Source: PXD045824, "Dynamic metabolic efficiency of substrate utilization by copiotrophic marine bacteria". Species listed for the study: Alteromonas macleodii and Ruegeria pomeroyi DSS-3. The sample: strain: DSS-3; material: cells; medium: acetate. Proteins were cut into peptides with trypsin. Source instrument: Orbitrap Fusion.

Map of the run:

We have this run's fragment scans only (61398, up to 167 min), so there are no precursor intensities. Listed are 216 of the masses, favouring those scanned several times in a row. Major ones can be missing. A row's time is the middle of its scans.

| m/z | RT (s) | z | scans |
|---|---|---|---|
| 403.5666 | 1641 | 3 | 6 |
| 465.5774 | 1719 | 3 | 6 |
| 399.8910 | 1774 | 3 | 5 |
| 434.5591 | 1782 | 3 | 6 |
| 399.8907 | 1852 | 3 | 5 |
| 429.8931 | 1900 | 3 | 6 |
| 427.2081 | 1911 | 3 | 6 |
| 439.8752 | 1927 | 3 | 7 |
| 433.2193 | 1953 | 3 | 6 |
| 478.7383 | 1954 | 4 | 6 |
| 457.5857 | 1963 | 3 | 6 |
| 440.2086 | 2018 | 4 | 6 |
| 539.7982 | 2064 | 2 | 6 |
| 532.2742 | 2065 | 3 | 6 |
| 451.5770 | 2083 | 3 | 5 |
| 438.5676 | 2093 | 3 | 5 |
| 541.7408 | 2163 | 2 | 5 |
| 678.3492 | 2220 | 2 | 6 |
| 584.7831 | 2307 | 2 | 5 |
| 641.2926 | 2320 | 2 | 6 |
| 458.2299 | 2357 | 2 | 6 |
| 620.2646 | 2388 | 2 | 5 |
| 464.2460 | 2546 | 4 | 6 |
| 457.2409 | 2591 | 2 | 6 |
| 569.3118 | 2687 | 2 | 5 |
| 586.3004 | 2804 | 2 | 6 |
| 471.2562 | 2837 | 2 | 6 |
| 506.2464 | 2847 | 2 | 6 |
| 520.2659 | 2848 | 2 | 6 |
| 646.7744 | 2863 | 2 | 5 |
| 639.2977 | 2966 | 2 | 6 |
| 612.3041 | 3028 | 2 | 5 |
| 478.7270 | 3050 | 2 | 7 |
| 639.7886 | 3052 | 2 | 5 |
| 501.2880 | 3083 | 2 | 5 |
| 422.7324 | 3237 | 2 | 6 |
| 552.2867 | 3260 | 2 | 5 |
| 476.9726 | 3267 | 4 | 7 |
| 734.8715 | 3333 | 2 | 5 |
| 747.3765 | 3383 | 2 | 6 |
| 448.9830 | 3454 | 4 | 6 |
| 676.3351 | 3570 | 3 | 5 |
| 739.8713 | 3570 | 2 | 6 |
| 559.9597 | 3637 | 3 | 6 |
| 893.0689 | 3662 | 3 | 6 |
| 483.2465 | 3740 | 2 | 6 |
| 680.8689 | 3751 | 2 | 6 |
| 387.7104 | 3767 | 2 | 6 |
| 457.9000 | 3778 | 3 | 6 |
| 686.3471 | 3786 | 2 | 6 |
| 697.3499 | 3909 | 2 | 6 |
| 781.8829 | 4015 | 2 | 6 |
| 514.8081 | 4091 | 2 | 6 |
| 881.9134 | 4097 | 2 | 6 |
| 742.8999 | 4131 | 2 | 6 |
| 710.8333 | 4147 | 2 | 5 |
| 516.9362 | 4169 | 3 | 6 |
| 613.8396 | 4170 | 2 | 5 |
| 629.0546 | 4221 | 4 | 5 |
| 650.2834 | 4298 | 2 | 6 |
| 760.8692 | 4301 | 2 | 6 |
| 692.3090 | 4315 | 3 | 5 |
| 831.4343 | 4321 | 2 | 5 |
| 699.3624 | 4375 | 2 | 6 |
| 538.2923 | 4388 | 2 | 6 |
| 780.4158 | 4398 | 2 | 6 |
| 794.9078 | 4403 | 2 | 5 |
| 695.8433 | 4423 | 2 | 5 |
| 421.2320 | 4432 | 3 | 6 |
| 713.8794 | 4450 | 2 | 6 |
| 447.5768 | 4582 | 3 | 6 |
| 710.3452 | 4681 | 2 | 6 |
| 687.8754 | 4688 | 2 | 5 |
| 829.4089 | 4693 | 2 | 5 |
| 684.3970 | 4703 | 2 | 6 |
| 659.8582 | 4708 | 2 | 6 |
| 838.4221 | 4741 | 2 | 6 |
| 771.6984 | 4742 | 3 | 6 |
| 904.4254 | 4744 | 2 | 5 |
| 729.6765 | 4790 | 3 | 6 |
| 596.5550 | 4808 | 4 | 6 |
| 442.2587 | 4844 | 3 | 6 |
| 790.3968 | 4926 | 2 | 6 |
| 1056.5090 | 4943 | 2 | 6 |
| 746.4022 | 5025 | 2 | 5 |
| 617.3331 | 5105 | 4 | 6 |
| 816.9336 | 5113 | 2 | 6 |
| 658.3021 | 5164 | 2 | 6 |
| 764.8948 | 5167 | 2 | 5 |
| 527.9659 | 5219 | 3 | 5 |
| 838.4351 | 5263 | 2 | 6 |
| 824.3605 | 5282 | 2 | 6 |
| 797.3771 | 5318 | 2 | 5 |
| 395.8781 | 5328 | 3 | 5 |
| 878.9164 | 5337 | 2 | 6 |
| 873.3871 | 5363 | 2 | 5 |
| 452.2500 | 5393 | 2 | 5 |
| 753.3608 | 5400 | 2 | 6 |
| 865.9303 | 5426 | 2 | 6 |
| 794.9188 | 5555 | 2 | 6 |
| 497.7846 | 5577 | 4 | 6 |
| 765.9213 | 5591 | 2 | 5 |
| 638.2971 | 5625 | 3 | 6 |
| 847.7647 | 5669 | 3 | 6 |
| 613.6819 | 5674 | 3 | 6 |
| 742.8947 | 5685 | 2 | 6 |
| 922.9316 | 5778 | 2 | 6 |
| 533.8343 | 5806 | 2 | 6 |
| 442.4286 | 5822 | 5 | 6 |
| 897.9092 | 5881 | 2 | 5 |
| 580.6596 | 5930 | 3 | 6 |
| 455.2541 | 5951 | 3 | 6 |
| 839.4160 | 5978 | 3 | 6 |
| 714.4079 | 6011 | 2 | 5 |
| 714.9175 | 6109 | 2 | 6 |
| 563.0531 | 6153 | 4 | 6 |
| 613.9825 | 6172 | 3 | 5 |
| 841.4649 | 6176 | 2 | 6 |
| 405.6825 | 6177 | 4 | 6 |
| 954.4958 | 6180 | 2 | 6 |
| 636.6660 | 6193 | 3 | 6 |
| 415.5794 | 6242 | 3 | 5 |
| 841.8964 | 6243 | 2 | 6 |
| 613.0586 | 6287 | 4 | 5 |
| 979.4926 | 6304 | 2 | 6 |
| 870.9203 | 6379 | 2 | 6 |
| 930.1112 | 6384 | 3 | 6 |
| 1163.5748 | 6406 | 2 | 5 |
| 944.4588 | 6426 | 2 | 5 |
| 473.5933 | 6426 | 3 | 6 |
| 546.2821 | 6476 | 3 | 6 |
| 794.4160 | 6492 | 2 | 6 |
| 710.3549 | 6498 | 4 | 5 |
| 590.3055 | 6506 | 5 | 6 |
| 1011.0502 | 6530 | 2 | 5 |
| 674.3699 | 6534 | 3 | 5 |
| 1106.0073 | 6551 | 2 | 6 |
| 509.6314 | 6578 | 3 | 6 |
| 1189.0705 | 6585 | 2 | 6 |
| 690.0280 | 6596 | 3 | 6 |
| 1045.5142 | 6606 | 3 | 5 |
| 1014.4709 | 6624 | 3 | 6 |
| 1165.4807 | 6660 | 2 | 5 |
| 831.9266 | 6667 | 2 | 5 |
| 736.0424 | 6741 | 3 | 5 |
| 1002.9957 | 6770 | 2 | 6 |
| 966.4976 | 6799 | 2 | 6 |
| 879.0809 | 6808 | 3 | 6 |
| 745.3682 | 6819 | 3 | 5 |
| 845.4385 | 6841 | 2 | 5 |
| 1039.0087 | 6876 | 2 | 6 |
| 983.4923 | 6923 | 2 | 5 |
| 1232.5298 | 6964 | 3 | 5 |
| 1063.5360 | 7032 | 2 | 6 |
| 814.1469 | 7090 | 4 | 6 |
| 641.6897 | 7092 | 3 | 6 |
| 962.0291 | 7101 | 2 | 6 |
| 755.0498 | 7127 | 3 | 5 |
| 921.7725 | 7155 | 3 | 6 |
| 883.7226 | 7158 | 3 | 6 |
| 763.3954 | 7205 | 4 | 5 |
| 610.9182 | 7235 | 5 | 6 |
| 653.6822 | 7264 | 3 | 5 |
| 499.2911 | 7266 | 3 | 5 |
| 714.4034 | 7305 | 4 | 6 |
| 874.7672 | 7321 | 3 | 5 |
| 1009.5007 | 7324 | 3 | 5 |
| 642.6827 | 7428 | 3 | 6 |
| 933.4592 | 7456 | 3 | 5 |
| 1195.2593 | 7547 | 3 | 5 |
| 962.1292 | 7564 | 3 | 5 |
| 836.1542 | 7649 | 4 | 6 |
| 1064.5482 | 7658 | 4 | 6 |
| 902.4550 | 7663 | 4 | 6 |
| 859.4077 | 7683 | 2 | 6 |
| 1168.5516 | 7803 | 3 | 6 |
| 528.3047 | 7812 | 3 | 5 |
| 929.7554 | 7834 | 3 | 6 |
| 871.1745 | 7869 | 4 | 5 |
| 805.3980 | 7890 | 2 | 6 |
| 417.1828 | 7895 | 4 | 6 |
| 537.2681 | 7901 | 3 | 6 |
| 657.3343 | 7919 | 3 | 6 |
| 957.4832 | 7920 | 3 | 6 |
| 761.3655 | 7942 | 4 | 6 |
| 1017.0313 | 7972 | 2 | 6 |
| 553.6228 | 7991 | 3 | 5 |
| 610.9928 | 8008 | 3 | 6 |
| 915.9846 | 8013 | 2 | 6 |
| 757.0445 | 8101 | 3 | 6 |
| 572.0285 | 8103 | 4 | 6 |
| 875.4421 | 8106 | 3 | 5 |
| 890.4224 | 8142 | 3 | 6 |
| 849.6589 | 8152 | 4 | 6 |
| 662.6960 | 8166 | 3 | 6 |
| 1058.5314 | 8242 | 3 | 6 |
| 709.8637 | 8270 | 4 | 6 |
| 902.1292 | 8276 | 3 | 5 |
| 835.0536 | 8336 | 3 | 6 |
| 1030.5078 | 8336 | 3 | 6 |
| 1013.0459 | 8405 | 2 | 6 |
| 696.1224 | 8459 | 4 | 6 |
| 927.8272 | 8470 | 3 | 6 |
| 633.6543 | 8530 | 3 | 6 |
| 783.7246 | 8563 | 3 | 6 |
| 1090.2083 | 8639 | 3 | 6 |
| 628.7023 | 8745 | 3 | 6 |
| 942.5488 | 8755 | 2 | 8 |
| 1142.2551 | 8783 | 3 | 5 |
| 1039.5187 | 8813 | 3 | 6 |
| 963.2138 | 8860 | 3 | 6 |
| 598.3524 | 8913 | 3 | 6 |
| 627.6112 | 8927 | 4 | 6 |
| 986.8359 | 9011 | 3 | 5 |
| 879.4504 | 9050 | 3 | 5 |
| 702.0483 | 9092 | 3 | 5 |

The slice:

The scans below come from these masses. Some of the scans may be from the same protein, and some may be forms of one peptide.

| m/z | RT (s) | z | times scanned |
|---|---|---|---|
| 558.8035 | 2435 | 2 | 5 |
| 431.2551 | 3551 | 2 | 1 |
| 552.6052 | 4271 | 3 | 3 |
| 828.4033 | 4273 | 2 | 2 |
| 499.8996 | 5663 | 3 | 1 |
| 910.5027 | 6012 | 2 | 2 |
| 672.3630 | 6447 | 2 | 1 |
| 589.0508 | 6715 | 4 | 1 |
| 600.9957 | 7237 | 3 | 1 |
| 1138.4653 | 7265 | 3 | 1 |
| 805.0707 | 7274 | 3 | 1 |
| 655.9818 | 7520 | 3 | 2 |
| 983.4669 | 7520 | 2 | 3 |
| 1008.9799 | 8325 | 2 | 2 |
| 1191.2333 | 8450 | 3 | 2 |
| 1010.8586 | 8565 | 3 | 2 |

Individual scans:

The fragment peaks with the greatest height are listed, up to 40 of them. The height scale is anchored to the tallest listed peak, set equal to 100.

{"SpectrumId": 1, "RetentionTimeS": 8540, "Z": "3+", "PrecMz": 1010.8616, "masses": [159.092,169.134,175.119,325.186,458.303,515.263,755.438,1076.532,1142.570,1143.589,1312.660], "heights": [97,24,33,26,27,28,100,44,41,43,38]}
Annotated peaks: {"175.119": "y1", "458.303": "y4", "755.438": "y7", "1142.570": "y11", "1312.660": "y13", "1076.532": "b11", "159.092": "W immonium"}
Likeliest peptide: GVTPEHAAELAWLITQGLTGNDPEAVALR via the M+1 peak - tentative, 60%

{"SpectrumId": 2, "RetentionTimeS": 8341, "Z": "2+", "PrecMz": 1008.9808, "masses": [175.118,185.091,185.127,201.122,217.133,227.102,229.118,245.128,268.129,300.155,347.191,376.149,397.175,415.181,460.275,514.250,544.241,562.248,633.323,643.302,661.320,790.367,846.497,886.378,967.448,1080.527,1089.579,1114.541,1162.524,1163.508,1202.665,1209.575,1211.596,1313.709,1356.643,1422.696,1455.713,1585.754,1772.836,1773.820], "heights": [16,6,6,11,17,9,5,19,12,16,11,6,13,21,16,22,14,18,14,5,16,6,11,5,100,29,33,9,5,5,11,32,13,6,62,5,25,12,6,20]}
Annotated peaks: {"175.118": "y1", "967.448": "y8", "1080.527": "y9", "1209.575": "y10", "1356.643": "y11", "1455.713": "y12", "1772.836": "y15", "245.128": "b2", "562.248": "b5", "661.320": "b6", "544.241": "b5-H2O", "643.302": "b6-H2O", "217.133": "a2", "633.323": "a6", "185.091": "PS internal", "415.181": "PSTE internal", "514.250": "PSTEV internal"}
Likeliest peptide: FPSTEVFELPFMMTNAR - good, 90%
Apparently also in the isolation window: VEGPEGTSEYLVTGGFAQIGADSLSVLAEK [z=3] - b2 229.118, y3 347.191, y4 460.275, y8 846.497, b9 886.378, y11 1089.579, b11 1162.524, y12 1202.665

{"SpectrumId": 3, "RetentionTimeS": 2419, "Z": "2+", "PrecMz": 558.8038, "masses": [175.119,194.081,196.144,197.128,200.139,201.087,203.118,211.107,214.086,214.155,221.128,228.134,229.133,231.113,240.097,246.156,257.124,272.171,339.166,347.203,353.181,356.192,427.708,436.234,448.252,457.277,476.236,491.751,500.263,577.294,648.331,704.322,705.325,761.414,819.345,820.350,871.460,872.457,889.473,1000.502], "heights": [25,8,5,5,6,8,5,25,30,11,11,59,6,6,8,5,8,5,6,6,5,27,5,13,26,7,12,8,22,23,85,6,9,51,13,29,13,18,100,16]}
Annotated peaks: {"175.119": "y1", "246.156": "y2", "347.203": "y3", "448.252": "y4", "577.294": "y5", "648.331": "y6", "761.414": "y7", "889.473": "y8", "228.134": "b2", "356.192": "b3", "871.460": "b8", "436.234": "y8-H2O^2", "1000.502": "y9-NH3", "500.263": "y9-H2O^2", "211.107": "b2-NH3", "339.166": "b3-NH3", "200.139": "a2", "201.087": "AE internal", "257.124": "QQ internal"}
Likeliest peptide: VQQIAETTAR - firm, 99%

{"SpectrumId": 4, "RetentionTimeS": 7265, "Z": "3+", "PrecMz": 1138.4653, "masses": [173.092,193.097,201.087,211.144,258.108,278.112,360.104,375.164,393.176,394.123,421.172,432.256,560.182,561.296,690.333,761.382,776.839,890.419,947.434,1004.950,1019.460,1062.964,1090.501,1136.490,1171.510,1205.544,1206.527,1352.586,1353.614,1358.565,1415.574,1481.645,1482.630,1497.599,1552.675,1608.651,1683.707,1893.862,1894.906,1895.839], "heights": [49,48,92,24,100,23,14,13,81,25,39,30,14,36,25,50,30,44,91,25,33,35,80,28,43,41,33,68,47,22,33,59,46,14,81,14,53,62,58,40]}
Annotated peaks: {"432.256": "y3", "561.296": "y4", "690.333": "y5", "761.382": "y6", "890.419": "y7", "1019.460": "y8", "1090.501": "y9", "1205.544": "y10", "1352.586": "y11", "1481.645": "y12", "1552.675": "y13", "776.839": "y13^2", "1683.707": "y14", "1893.862": "y16", "947.434": "y16^2", "1004.950": "y17^2", "1171.510": "y20^2", "1415.574": "y24^2", "201.087": "b2", "258.108": "b3", "421.172": "b4", "173.092": "a2", "393.176": "a4", "211.144": "PL internal", "360.104": "DDE internal", "394.123": "YDD internal"}
Likeliest peptide: AEGYYDDEEAFDDPLMAEFDAEEAEERKE - firm, 99%

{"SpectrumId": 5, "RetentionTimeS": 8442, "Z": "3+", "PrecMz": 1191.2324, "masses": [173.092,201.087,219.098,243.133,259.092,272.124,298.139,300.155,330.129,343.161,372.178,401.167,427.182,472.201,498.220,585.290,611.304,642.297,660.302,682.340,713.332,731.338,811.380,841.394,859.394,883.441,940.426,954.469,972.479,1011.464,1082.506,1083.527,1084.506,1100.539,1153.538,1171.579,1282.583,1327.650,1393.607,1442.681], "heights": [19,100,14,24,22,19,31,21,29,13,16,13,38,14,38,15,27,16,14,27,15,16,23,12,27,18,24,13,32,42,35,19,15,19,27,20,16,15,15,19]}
Annotated peaks: -
Likeliest peptide: no peptide assigned

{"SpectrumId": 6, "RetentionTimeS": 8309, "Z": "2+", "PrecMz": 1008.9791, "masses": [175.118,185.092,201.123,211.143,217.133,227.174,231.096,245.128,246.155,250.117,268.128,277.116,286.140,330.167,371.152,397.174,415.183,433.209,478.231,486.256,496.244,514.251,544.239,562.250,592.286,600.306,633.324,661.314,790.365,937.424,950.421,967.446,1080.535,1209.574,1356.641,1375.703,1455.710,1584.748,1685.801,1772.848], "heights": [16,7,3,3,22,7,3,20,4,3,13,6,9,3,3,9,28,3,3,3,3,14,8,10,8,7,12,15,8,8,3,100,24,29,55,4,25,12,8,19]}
Same precursor as scan 2. Recurring here: that scan's b5, b6, y1, y8, y9, y10, y11 and y12.
Annotated peaks: {"175.118": "y1", "246.155": "y2", "592.286": "y5", "967.446": "y8", "1080.535": "y9", "1209.574": "y10", "1356.641": "y11", "1455.710": "y12", "1584.748": "y13", "1685.801": "y14", "245.128": "b2", "433.209": "b4", "562.250": "b5", "661.314": "b6", "937.424": "b8", "950.421": "y8-NH3", "544.239": "b5-H2O", "217.133": "a2", "633.324": "a6", "185.092": "PS internal", "211.143": "LP internal", "231.096": "TE internal", "268.128": "PST-H2O internal", "277.116": "FE internal", "286.140": "PST internal", "330.167": "TEV internal", "415.183": "PSTE internal", "514.251": "PSTEV internal"}
Likeliest peptide: FPSTEVFELPFMMTNAR - firm, 99%

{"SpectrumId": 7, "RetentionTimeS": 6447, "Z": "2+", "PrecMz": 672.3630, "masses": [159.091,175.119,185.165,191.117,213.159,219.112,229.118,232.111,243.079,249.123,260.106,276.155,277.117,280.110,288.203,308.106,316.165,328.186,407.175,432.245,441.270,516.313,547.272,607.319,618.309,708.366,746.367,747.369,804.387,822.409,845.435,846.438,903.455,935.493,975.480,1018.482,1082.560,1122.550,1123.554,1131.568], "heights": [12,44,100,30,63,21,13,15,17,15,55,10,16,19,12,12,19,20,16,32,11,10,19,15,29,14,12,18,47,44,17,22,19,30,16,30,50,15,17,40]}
Annotated peaks: {"276.155": "y2", "432.245": "y4", "547.272": "y5", "618.309": "y6", "804.387": "y7", "903.455": "y8", "1018.482": "y9", "1131.568": "y10", "213.159": "b2", "441.270": "b4", "185.165": "a2", "229.118": "LD internal", "328.186": "VLD internal", "159.091": "W immonium"}
Likeliest peptide: LVLDVWADGVEK - firm, 99%

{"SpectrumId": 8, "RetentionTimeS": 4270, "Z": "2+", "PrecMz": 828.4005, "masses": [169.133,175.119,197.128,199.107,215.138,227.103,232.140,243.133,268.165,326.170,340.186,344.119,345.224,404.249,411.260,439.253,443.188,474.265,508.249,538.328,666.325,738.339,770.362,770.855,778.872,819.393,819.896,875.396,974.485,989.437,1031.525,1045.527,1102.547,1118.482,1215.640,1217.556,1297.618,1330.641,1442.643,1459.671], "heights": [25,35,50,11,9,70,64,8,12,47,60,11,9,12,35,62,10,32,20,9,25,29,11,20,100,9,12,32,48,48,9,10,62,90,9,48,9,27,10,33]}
Annotated peaks: {"175.119": "y1", "232.140": "y2", "508.249": "y4", "738.339": "y6", "875.396": "y7", "989.437": "y8", "1118.482": "y9", "1217.556": "y10", "1330.641": "y11", "1459.671": "y12", "778.872": "y13^2", "197.128": "b2", "326.170": "b3", "439.253": "b4", "538.328": "b5", "1442.643": "y12-NH3", "770.362": "y13-NH3^2", "169.133": "a2", "411.260": "a4", "819.393": "p-H2O^2", "819.896": "p-NH3^2", "199.107": "PE-CO internal", "215.138": "EL-CO internal", "227.103": "PE internal", "243.133": "EL internal", "340.186": "PEL internal"}
Likeliest peptide: VPELVENHTEFEGR - firm, 99%

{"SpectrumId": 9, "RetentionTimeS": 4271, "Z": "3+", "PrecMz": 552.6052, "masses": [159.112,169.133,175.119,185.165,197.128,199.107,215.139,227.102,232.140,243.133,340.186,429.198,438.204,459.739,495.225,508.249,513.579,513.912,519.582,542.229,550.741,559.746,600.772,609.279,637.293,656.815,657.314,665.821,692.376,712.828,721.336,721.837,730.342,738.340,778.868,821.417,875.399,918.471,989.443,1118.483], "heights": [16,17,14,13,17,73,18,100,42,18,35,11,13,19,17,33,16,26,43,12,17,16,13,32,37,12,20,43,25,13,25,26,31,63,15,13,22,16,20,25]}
Same neutral mass as scan 8, in a different charge state and at about the same time. Shared peaks include scan 8's y1, y2, y4, y6, y7, y8, y9 and y13^2.
Annotated peaks: {"175.119": "y1", "232.140": "y2", "508.249": "y4", "637.293": "y5", "738.340": "y6", "875.399": "y7", "438.204": "y7^2", "989.443": "y8", "495.225": "y8^2", "1118.483": "y9", "559.746": "y9^2", "609.279": "y10^2", "665.821": "y11^2", "730.342": "y12^2", "778.868": "y13^2", "519.582": "y13^3", "197.128": "b2", "918.471": "b8", "459.739": "b8^2", "429.198": "y7-H2O^2", "550.741": "y9-H2O^2", "600.772": "y10-NH3^2", "656.815": "y11-H2O^2", "657.314": "y11-NH3^2", "721.336": "y12-H2O^2", "721.837": "y12-NH3^2", "169.133": "a2", "199.107": "PE-CO internal", "215.139": "EL-CO internal", "227.102": "PE internal", "243.133": "EL internal", "340.186": "PEL internal"}
Likeliest peptide: VPELVENHTEFEGR - firm, 99%

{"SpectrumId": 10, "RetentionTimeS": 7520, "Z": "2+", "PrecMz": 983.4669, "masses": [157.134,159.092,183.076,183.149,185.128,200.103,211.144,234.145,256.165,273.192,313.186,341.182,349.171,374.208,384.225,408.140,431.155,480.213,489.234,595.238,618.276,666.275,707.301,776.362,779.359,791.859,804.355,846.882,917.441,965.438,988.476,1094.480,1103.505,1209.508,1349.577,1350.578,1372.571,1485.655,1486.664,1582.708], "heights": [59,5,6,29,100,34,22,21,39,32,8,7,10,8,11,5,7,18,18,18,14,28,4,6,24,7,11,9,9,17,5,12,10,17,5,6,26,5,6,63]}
Annotated peaks: {"234.145": "y2", "349.171": "y3", "480.213": "y4", "595.238": "y5", "666.275": "y6", "779.359": "y7", "965.438": "y8", "1094.480": "y9", "1209.508": "y10", "1372.571": "y11", "1485.655": "y12", "1582.708": "y13", "791.859": "y13^2", "185.128": "b2", "256.165": "b3", "384.225": "b4", "846.882": "y14-H2O^2", "157.134": "a2", "183.149": "PI-CO internal", "200.103": "AQ internal", "211.144": "PI internal", "313.186": "LAQ internal", "374.208": "PIY internal", "408.140": "YDE internal", "431.155": "DEW internal", "489.234": "PIYD internal", "618.276": "PIYDE internal", "804.355": "PIYDEW internal", "159.092": "W immonium", "1486.664": "y12 M+1"}
Likeliest peptide: ALAQPIYDEWLADMDSK - firm, 99%

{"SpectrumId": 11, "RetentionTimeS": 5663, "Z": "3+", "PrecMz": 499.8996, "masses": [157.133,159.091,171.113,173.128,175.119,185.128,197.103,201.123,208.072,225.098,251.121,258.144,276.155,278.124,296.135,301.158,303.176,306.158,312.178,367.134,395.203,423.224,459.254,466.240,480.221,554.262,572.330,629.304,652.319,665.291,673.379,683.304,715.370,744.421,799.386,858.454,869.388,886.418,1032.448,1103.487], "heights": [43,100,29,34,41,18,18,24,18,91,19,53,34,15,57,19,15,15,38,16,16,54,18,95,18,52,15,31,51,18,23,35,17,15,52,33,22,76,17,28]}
Annotated peaks: {"276.155": "y2", "423.224": "y3", "554.262": "y4", "683.304": "y5", "869.388": "y6", "1032.448": "y7", "1103.487": "y8", "171.113": "b2", "258.144": "b3", "395.203": "b4", "466.240": "b5", "629.304": "b6", "665.291": "y5-H2O", "197.103": "SH-CO internal", "225.098": "SH internal", "278.124": "SHA-H2O internal", "296.135": "SHA internal", "159.091": "W immonium"}
Likeliest peptide: AVSHAYWEMFEK - firm, 99%

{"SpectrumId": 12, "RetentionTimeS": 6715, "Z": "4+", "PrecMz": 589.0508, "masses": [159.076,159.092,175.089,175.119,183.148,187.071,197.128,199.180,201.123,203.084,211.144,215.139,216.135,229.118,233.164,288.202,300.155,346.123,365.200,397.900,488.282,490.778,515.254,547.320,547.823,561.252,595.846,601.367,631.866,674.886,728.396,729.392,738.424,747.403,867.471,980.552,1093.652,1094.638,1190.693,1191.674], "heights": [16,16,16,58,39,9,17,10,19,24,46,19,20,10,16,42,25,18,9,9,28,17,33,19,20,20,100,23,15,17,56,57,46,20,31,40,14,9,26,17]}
Annotated peaks: {"175.119": "y1", "288.202": "y2", "488.282": "y4", "601.367": "y5", "738.424": "y6", "867.471": "y7", "980.552": "y8", "490.778": "y8^2", "1093.652": "y9", "547.320": "y9^2", "1190.693": "y10", "595.846": "y10^2", "674.886": "y12^2", "216.135": "b2", "159.092": "b3^2", "561.252": "b5", "300.155": "b3-NH3", "159.076": "SA internal", "183.148": "PL-CO internal", "201.123": "ID-CO internal", "211.144": "PL internal", "229.118": "ID internal", "346.123": "TDE internal", "547.823": "y9^2 M+1"}
Likeliest peptide: SKTDEIDDTSAPLIEHLAELR - firm, 99%

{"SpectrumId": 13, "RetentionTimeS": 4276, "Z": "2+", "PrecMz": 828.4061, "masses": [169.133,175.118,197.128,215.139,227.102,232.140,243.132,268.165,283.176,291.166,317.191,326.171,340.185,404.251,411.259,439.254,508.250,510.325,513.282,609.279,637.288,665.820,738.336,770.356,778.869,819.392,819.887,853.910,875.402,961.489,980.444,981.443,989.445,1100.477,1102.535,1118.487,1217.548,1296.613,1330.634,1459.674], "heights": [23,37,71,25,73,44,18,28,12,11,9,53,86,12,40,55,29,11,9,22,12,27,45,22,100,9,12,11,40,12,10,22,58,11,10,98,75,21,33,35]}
Same neutral mass as scan 9, at another charge and at about the same time. Shared peaks include scan 9's y5, y6, y7, y8, y9, y10^2, y11^2 and y13^2.
Annotated peaks: {"175.118": "y1", "232.140": "y2", "508.250": "y4", "637.288": "y5", "738.336": "y6", "875.402": "y7", "989.445": "y8", "1118.487": "y9", "1217.548": "y10", "609.279": "y10^2", "1330.634": "y11", "665.820": "y11^2", "1459.674": "y12", "778.869": "y13^2", "197.128": "b2", "326.171": "b3", "439.254": "b4", "1100.477": "y9-H2O", "770.356": "y13-NH3^2", "169.133": "a2", "411.259": "a4", "819.392": "p-H2O^2", "819.887": "p-NH3^2", "215.139": "EL-CO internal", "227.102": "PE internal", "243.132": "EL internal", "340.185": "PEL internal"}
Likeliest peptide: VPELVENHTEFEGR - firm, 99%

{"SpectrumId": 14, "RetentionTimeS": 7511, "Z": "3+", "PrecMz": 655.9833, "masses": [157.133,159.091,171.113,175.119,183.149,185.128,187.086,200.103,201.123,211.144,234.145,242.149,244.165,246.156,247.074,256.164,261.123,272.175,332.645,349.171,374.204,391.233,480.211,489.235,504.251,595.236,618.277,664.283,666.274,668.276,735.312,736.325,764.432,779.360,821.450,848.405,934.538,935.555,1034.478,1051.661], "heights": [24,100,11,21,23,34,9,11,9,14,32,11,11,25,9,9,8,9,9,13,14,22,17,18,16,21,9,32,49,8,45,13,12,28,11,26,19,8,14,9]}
The same neutral mass as scan 10, in a different charge state and at about the same time. Recurring here: scan 10's b2, b3, y2, y3, y4, y5, y6 and y7.
Annotated peaks: {"234.145": "y2", "349.171": "y3", "480.211": "y4", "595.236": "y5", "666.274": "y6", "779.360": "y7", "185.128": "b2", "256.164": "b3", "157.133": "a2", "183.149": "PI-CO internal", "200.103": "AQ internal", "211.144": "PI internal", "247.074": "DM internal", "374.204": "PIY internal", "489.235": "PIYD internal", "618.277": "PIYDE internal", "159.091": "W immonium"}
Likeliest peptide: ALAQPIYDEWLADMDSK - good, 90%
Apparently also in the isolation window: LGPPPVPYLWLAC[+57.0215]GSQGR [z=3] - b2 171.113, y1 175.119, y5 504.251, y6 664.283, b8 821.450, y8 848.405, b9 934.538, y9 1034.478

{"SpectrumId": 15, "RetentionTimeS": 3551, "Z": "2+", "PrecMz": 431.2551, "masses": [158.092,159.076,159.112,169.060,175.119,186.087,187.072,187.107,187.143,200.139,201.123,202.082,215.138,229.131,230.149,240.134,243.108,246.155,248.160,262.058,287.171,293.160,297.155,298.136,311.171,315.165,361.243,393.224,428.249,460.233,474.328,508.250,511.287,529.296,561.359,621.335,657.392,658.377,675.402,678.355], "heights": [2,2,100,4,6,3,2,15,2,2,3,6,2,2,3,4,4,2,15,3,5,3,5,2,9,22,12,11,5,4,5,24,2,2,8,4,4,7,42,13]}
Annotated peaks: {"248.160": "y2", "361.243": "y3", "474.328": "y4", "561.359": "y5", "675.402": "y6", "187.107": "b2", "230.149": "y2-H2O", "657.392": "y6-H2O", "658.377": "y6-NH3", "159.112": "a2", "187.143": "LT-CO internal", "201.123": "SL internal", "202.082": "NS internal", "215.138": "LT internal", "297.155": "NSL-H2O internal", "315.165": "NSL internal", "428.249": "NSLL internal"}
Likeliest peptide: SVNSLLTK - firm, 99%
Apparently also in the isolation window: ANGIDFAR [z=2] - y1 175.119, b2 186.087, b3 243.108, y2 246.155, y3 393.224, y4 508.250, y5 621.335, y6 678.355

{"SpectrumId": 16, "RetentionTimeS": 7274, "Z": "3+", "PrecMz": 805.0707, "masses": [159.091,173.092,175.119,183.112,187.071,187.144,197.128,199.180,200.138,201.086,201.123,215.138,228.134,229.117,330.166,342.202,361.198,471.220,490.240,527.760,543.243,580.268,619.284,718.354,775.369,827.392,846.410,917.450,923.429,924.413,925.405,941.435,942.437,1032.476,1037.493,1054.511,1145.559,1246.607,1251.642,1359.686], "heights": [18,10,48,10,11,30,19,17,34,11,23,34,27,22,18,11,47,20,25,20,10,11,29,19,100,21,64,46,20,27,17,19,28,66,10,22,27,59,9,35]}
Annotated peaks: {"175.119": "y1", "361.198": "y2", "490.240": "y3", "619.284": "y4", "718.354": "y5", "775.369": "y6", "846.410": "y7", "917.450": "y8", "1032.476": "y9", "1145.559": "y10", "1246.607": "y11", "1359.686": "y12", "228.134": "b2", "543.243": "b5", "827.392": "b8", "941.435": "b9", "1054.511": "b10", "923.429": "b9-H2O", "924.413": "b9-NH3", "1037.493": "b10-NH3", "200.138": "a2", "173.092": "AE-CO internal", "187.071": "DA internal", "187.144": "IT-CO internal", "197.128": "IT-H2O internal", "201.086": "AE internal", "201.123": "DL-CO internal", "215.138": "IT internal", "229.117": "DL internal", "330.166": "TID internal", "159.091": "W immonium"}
Likeliest peptide: QVAEDLGNNIITIDAAGVEEWR - firm, 99%

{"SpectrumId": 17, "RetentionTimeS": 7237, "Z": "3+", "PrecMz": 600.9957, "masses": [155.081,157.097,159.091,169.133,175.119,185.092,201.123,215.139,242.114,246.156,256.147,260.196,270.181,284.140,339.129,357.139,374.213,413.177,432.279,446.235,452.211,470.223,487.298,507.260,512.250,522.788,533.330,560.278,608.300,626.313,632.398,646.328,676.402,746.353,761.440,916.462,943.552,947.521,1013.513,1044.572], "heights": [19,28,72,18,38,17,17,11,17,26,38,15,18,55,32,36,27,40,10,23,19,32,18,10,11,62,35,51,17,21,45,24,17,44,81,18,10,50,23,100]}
Annotated peaks: {"260.196": "y2", "432.279": "y4", "533.330": "y5", "632.398": "y6", "761.440": "y7", "947.521": "y8", "1044.572": "y9", "522.788": "y9^2", "157.097": "b2", "270.181": "b3", "626.313": "b7-H2O", "201.123": "VT internal", "215.139": "TI internal", "284.140": "PW internal", "512.250": "PWEV internal", "159.091": "W immonium"}
Likeliest peptide: GVIDGTTIPWEVTTALK - firm, 99%
Apparently also in the isolation window: LPLPPGTLPGLWNAEAR [z=3] - y1 175.119, y2 246.156, y4 446.235, y5 560.278, b7 676.402, y6 746.353, y8 916.462, y9 1013.513

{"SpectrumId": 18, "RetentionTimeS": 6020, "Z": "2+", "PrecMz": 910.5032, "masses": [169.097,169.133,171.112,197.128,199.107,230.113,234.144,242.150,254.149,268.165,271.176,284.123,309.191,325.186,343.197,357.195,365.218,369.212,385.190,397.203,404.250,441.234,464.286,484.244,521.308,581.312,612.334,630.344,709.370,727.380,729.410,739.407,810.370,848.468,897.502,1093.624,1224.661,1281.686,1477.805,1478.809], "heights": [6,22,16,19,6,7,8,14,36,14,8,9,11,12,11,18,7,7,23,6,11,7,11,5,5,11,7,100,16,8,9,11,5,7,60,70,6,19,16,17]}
Annotated peaks: {"234.144": "y2", "404.250": "y4", "630.344": "y6", "729.410": "y7", "897.502": "y9", "1093.624": "y11", "1224.661": "y12", "1281.686": "y13", "1477.805": "y15", "739.407": "y15^2", "171.112": "b2", "242.150": "b3", "343.197": "b4", "727.380": "b8", "612.334": "y6-H2O", "325.186": "b4-H2O", "521.308": "b6-H2O", "709.370": "b8-H2O", "169.097": "PA internal", "169.133": "PV-CO internal", "197.128": "PV internal", "199.107": "TP internal", "230.113": "GAT internal", "254.149": "PVG internal", "268.165": "VPA internal", "284.123": "PEG internal", "365.218": "PVPA internal", "369.212": "ATPV internal", "385.190": "PVGM internal", "464.286": "PVPAV internal", "581.312": "PVGMPV internal", "1478.809": "y15 M+1"}
Likeliest peptide: LGATPVGMPVPAVPEGLSK - firm, 99%

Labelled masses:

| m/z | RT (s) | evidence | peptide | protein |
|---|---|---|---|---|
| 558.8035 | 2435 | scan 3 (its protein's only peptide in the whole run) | VQQIAETTAR | glyA-3 (rests on one peptide) |
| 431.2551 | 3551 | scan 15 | SVNSLLTK | TRAP dicarboxylate transporter, DctP subunit (Q5LM71) |
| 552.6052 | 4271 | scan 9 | VPELVENHTEFEGR | TRAP dicarboxylate transporter, DctP subunit (Q5LM71) |
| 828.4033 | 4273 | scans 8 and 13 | VPELVENHTEFEGR | TRAP dicarboxylate transporter, DctP subunit (Q5LM71) |
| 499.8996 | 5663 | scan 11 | AVSHAYWEMFEK | TRAP dicarboxylate transporter, DctP subunit (Q5LM71) |
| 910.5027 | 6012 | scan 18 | LGATPVGMPVPAVPEGLSK | TRAP dicarboxylate transporter, DctP subunit (Q5LM71) |
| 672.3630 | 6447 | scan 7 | LVLDVWADGVEK | TRAP dicarboxylate transporter, DctP subunit (Q5LM71) |
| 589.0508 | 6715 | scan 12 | SKTDEIDDTSAPLIEHLAELR | tatC |
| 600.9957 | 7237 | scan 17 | GVIDGTTIPWEVTTALK | TRAP dicarboxylate transporter, DctP subunit (Q5LM71) |
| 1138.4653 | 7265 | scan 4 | AEGYYDDEEAFDDPLMAEFDAEEAEERKE | tatC |
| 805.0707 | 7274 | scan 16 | QVAEDLGNNIITIDAAGVEEWR | TRAP dicarboxylate transporter, DctP subunit (Q5LM71) |
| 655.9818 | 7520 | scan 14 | ALAQPIYDEWLADMDSK | TRAP dicarboxylate transporter, DctP subunit (Q5LM71) |
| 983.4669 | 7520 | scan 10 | ALAQPIYDEWLADMDSK | TRAP dicarboxylate transporter, DctP subunit (Q5LM71) |
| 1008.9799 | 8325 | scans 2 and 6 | FPSTEVFELPFMMTNAR | TRAP dicarboxylate transporter, DctP subunit (Q5LM71) |
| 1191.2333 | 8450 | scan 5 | unlabelled | - |
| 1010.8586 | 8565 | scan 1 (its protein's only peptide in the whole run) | GVTPEHAAELAWLITQGLTGNDPEAVALR via the M+1 peak (uncertain) | glyA-3, if the peptide is right (rests on one peptide) |

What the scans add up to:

- Scans 2, 6, 7, 8, 9, 10, 11, 13, 14, 15, 16, 17 and 18: 9 peptides of TRAP dicarboxylate transporter, DctP subunit (SPO3693, Q5LM71). These scans cover residues 64-75, 121-149, 195-252 and 304-342 of its 366 residues.
- Scans 4 and 12: 2 peptides of Sec-independent protein translocase protein TatC (tatC, Q5LQ15). These scans cover residues 2-22 and 284-312 of its 312 residues.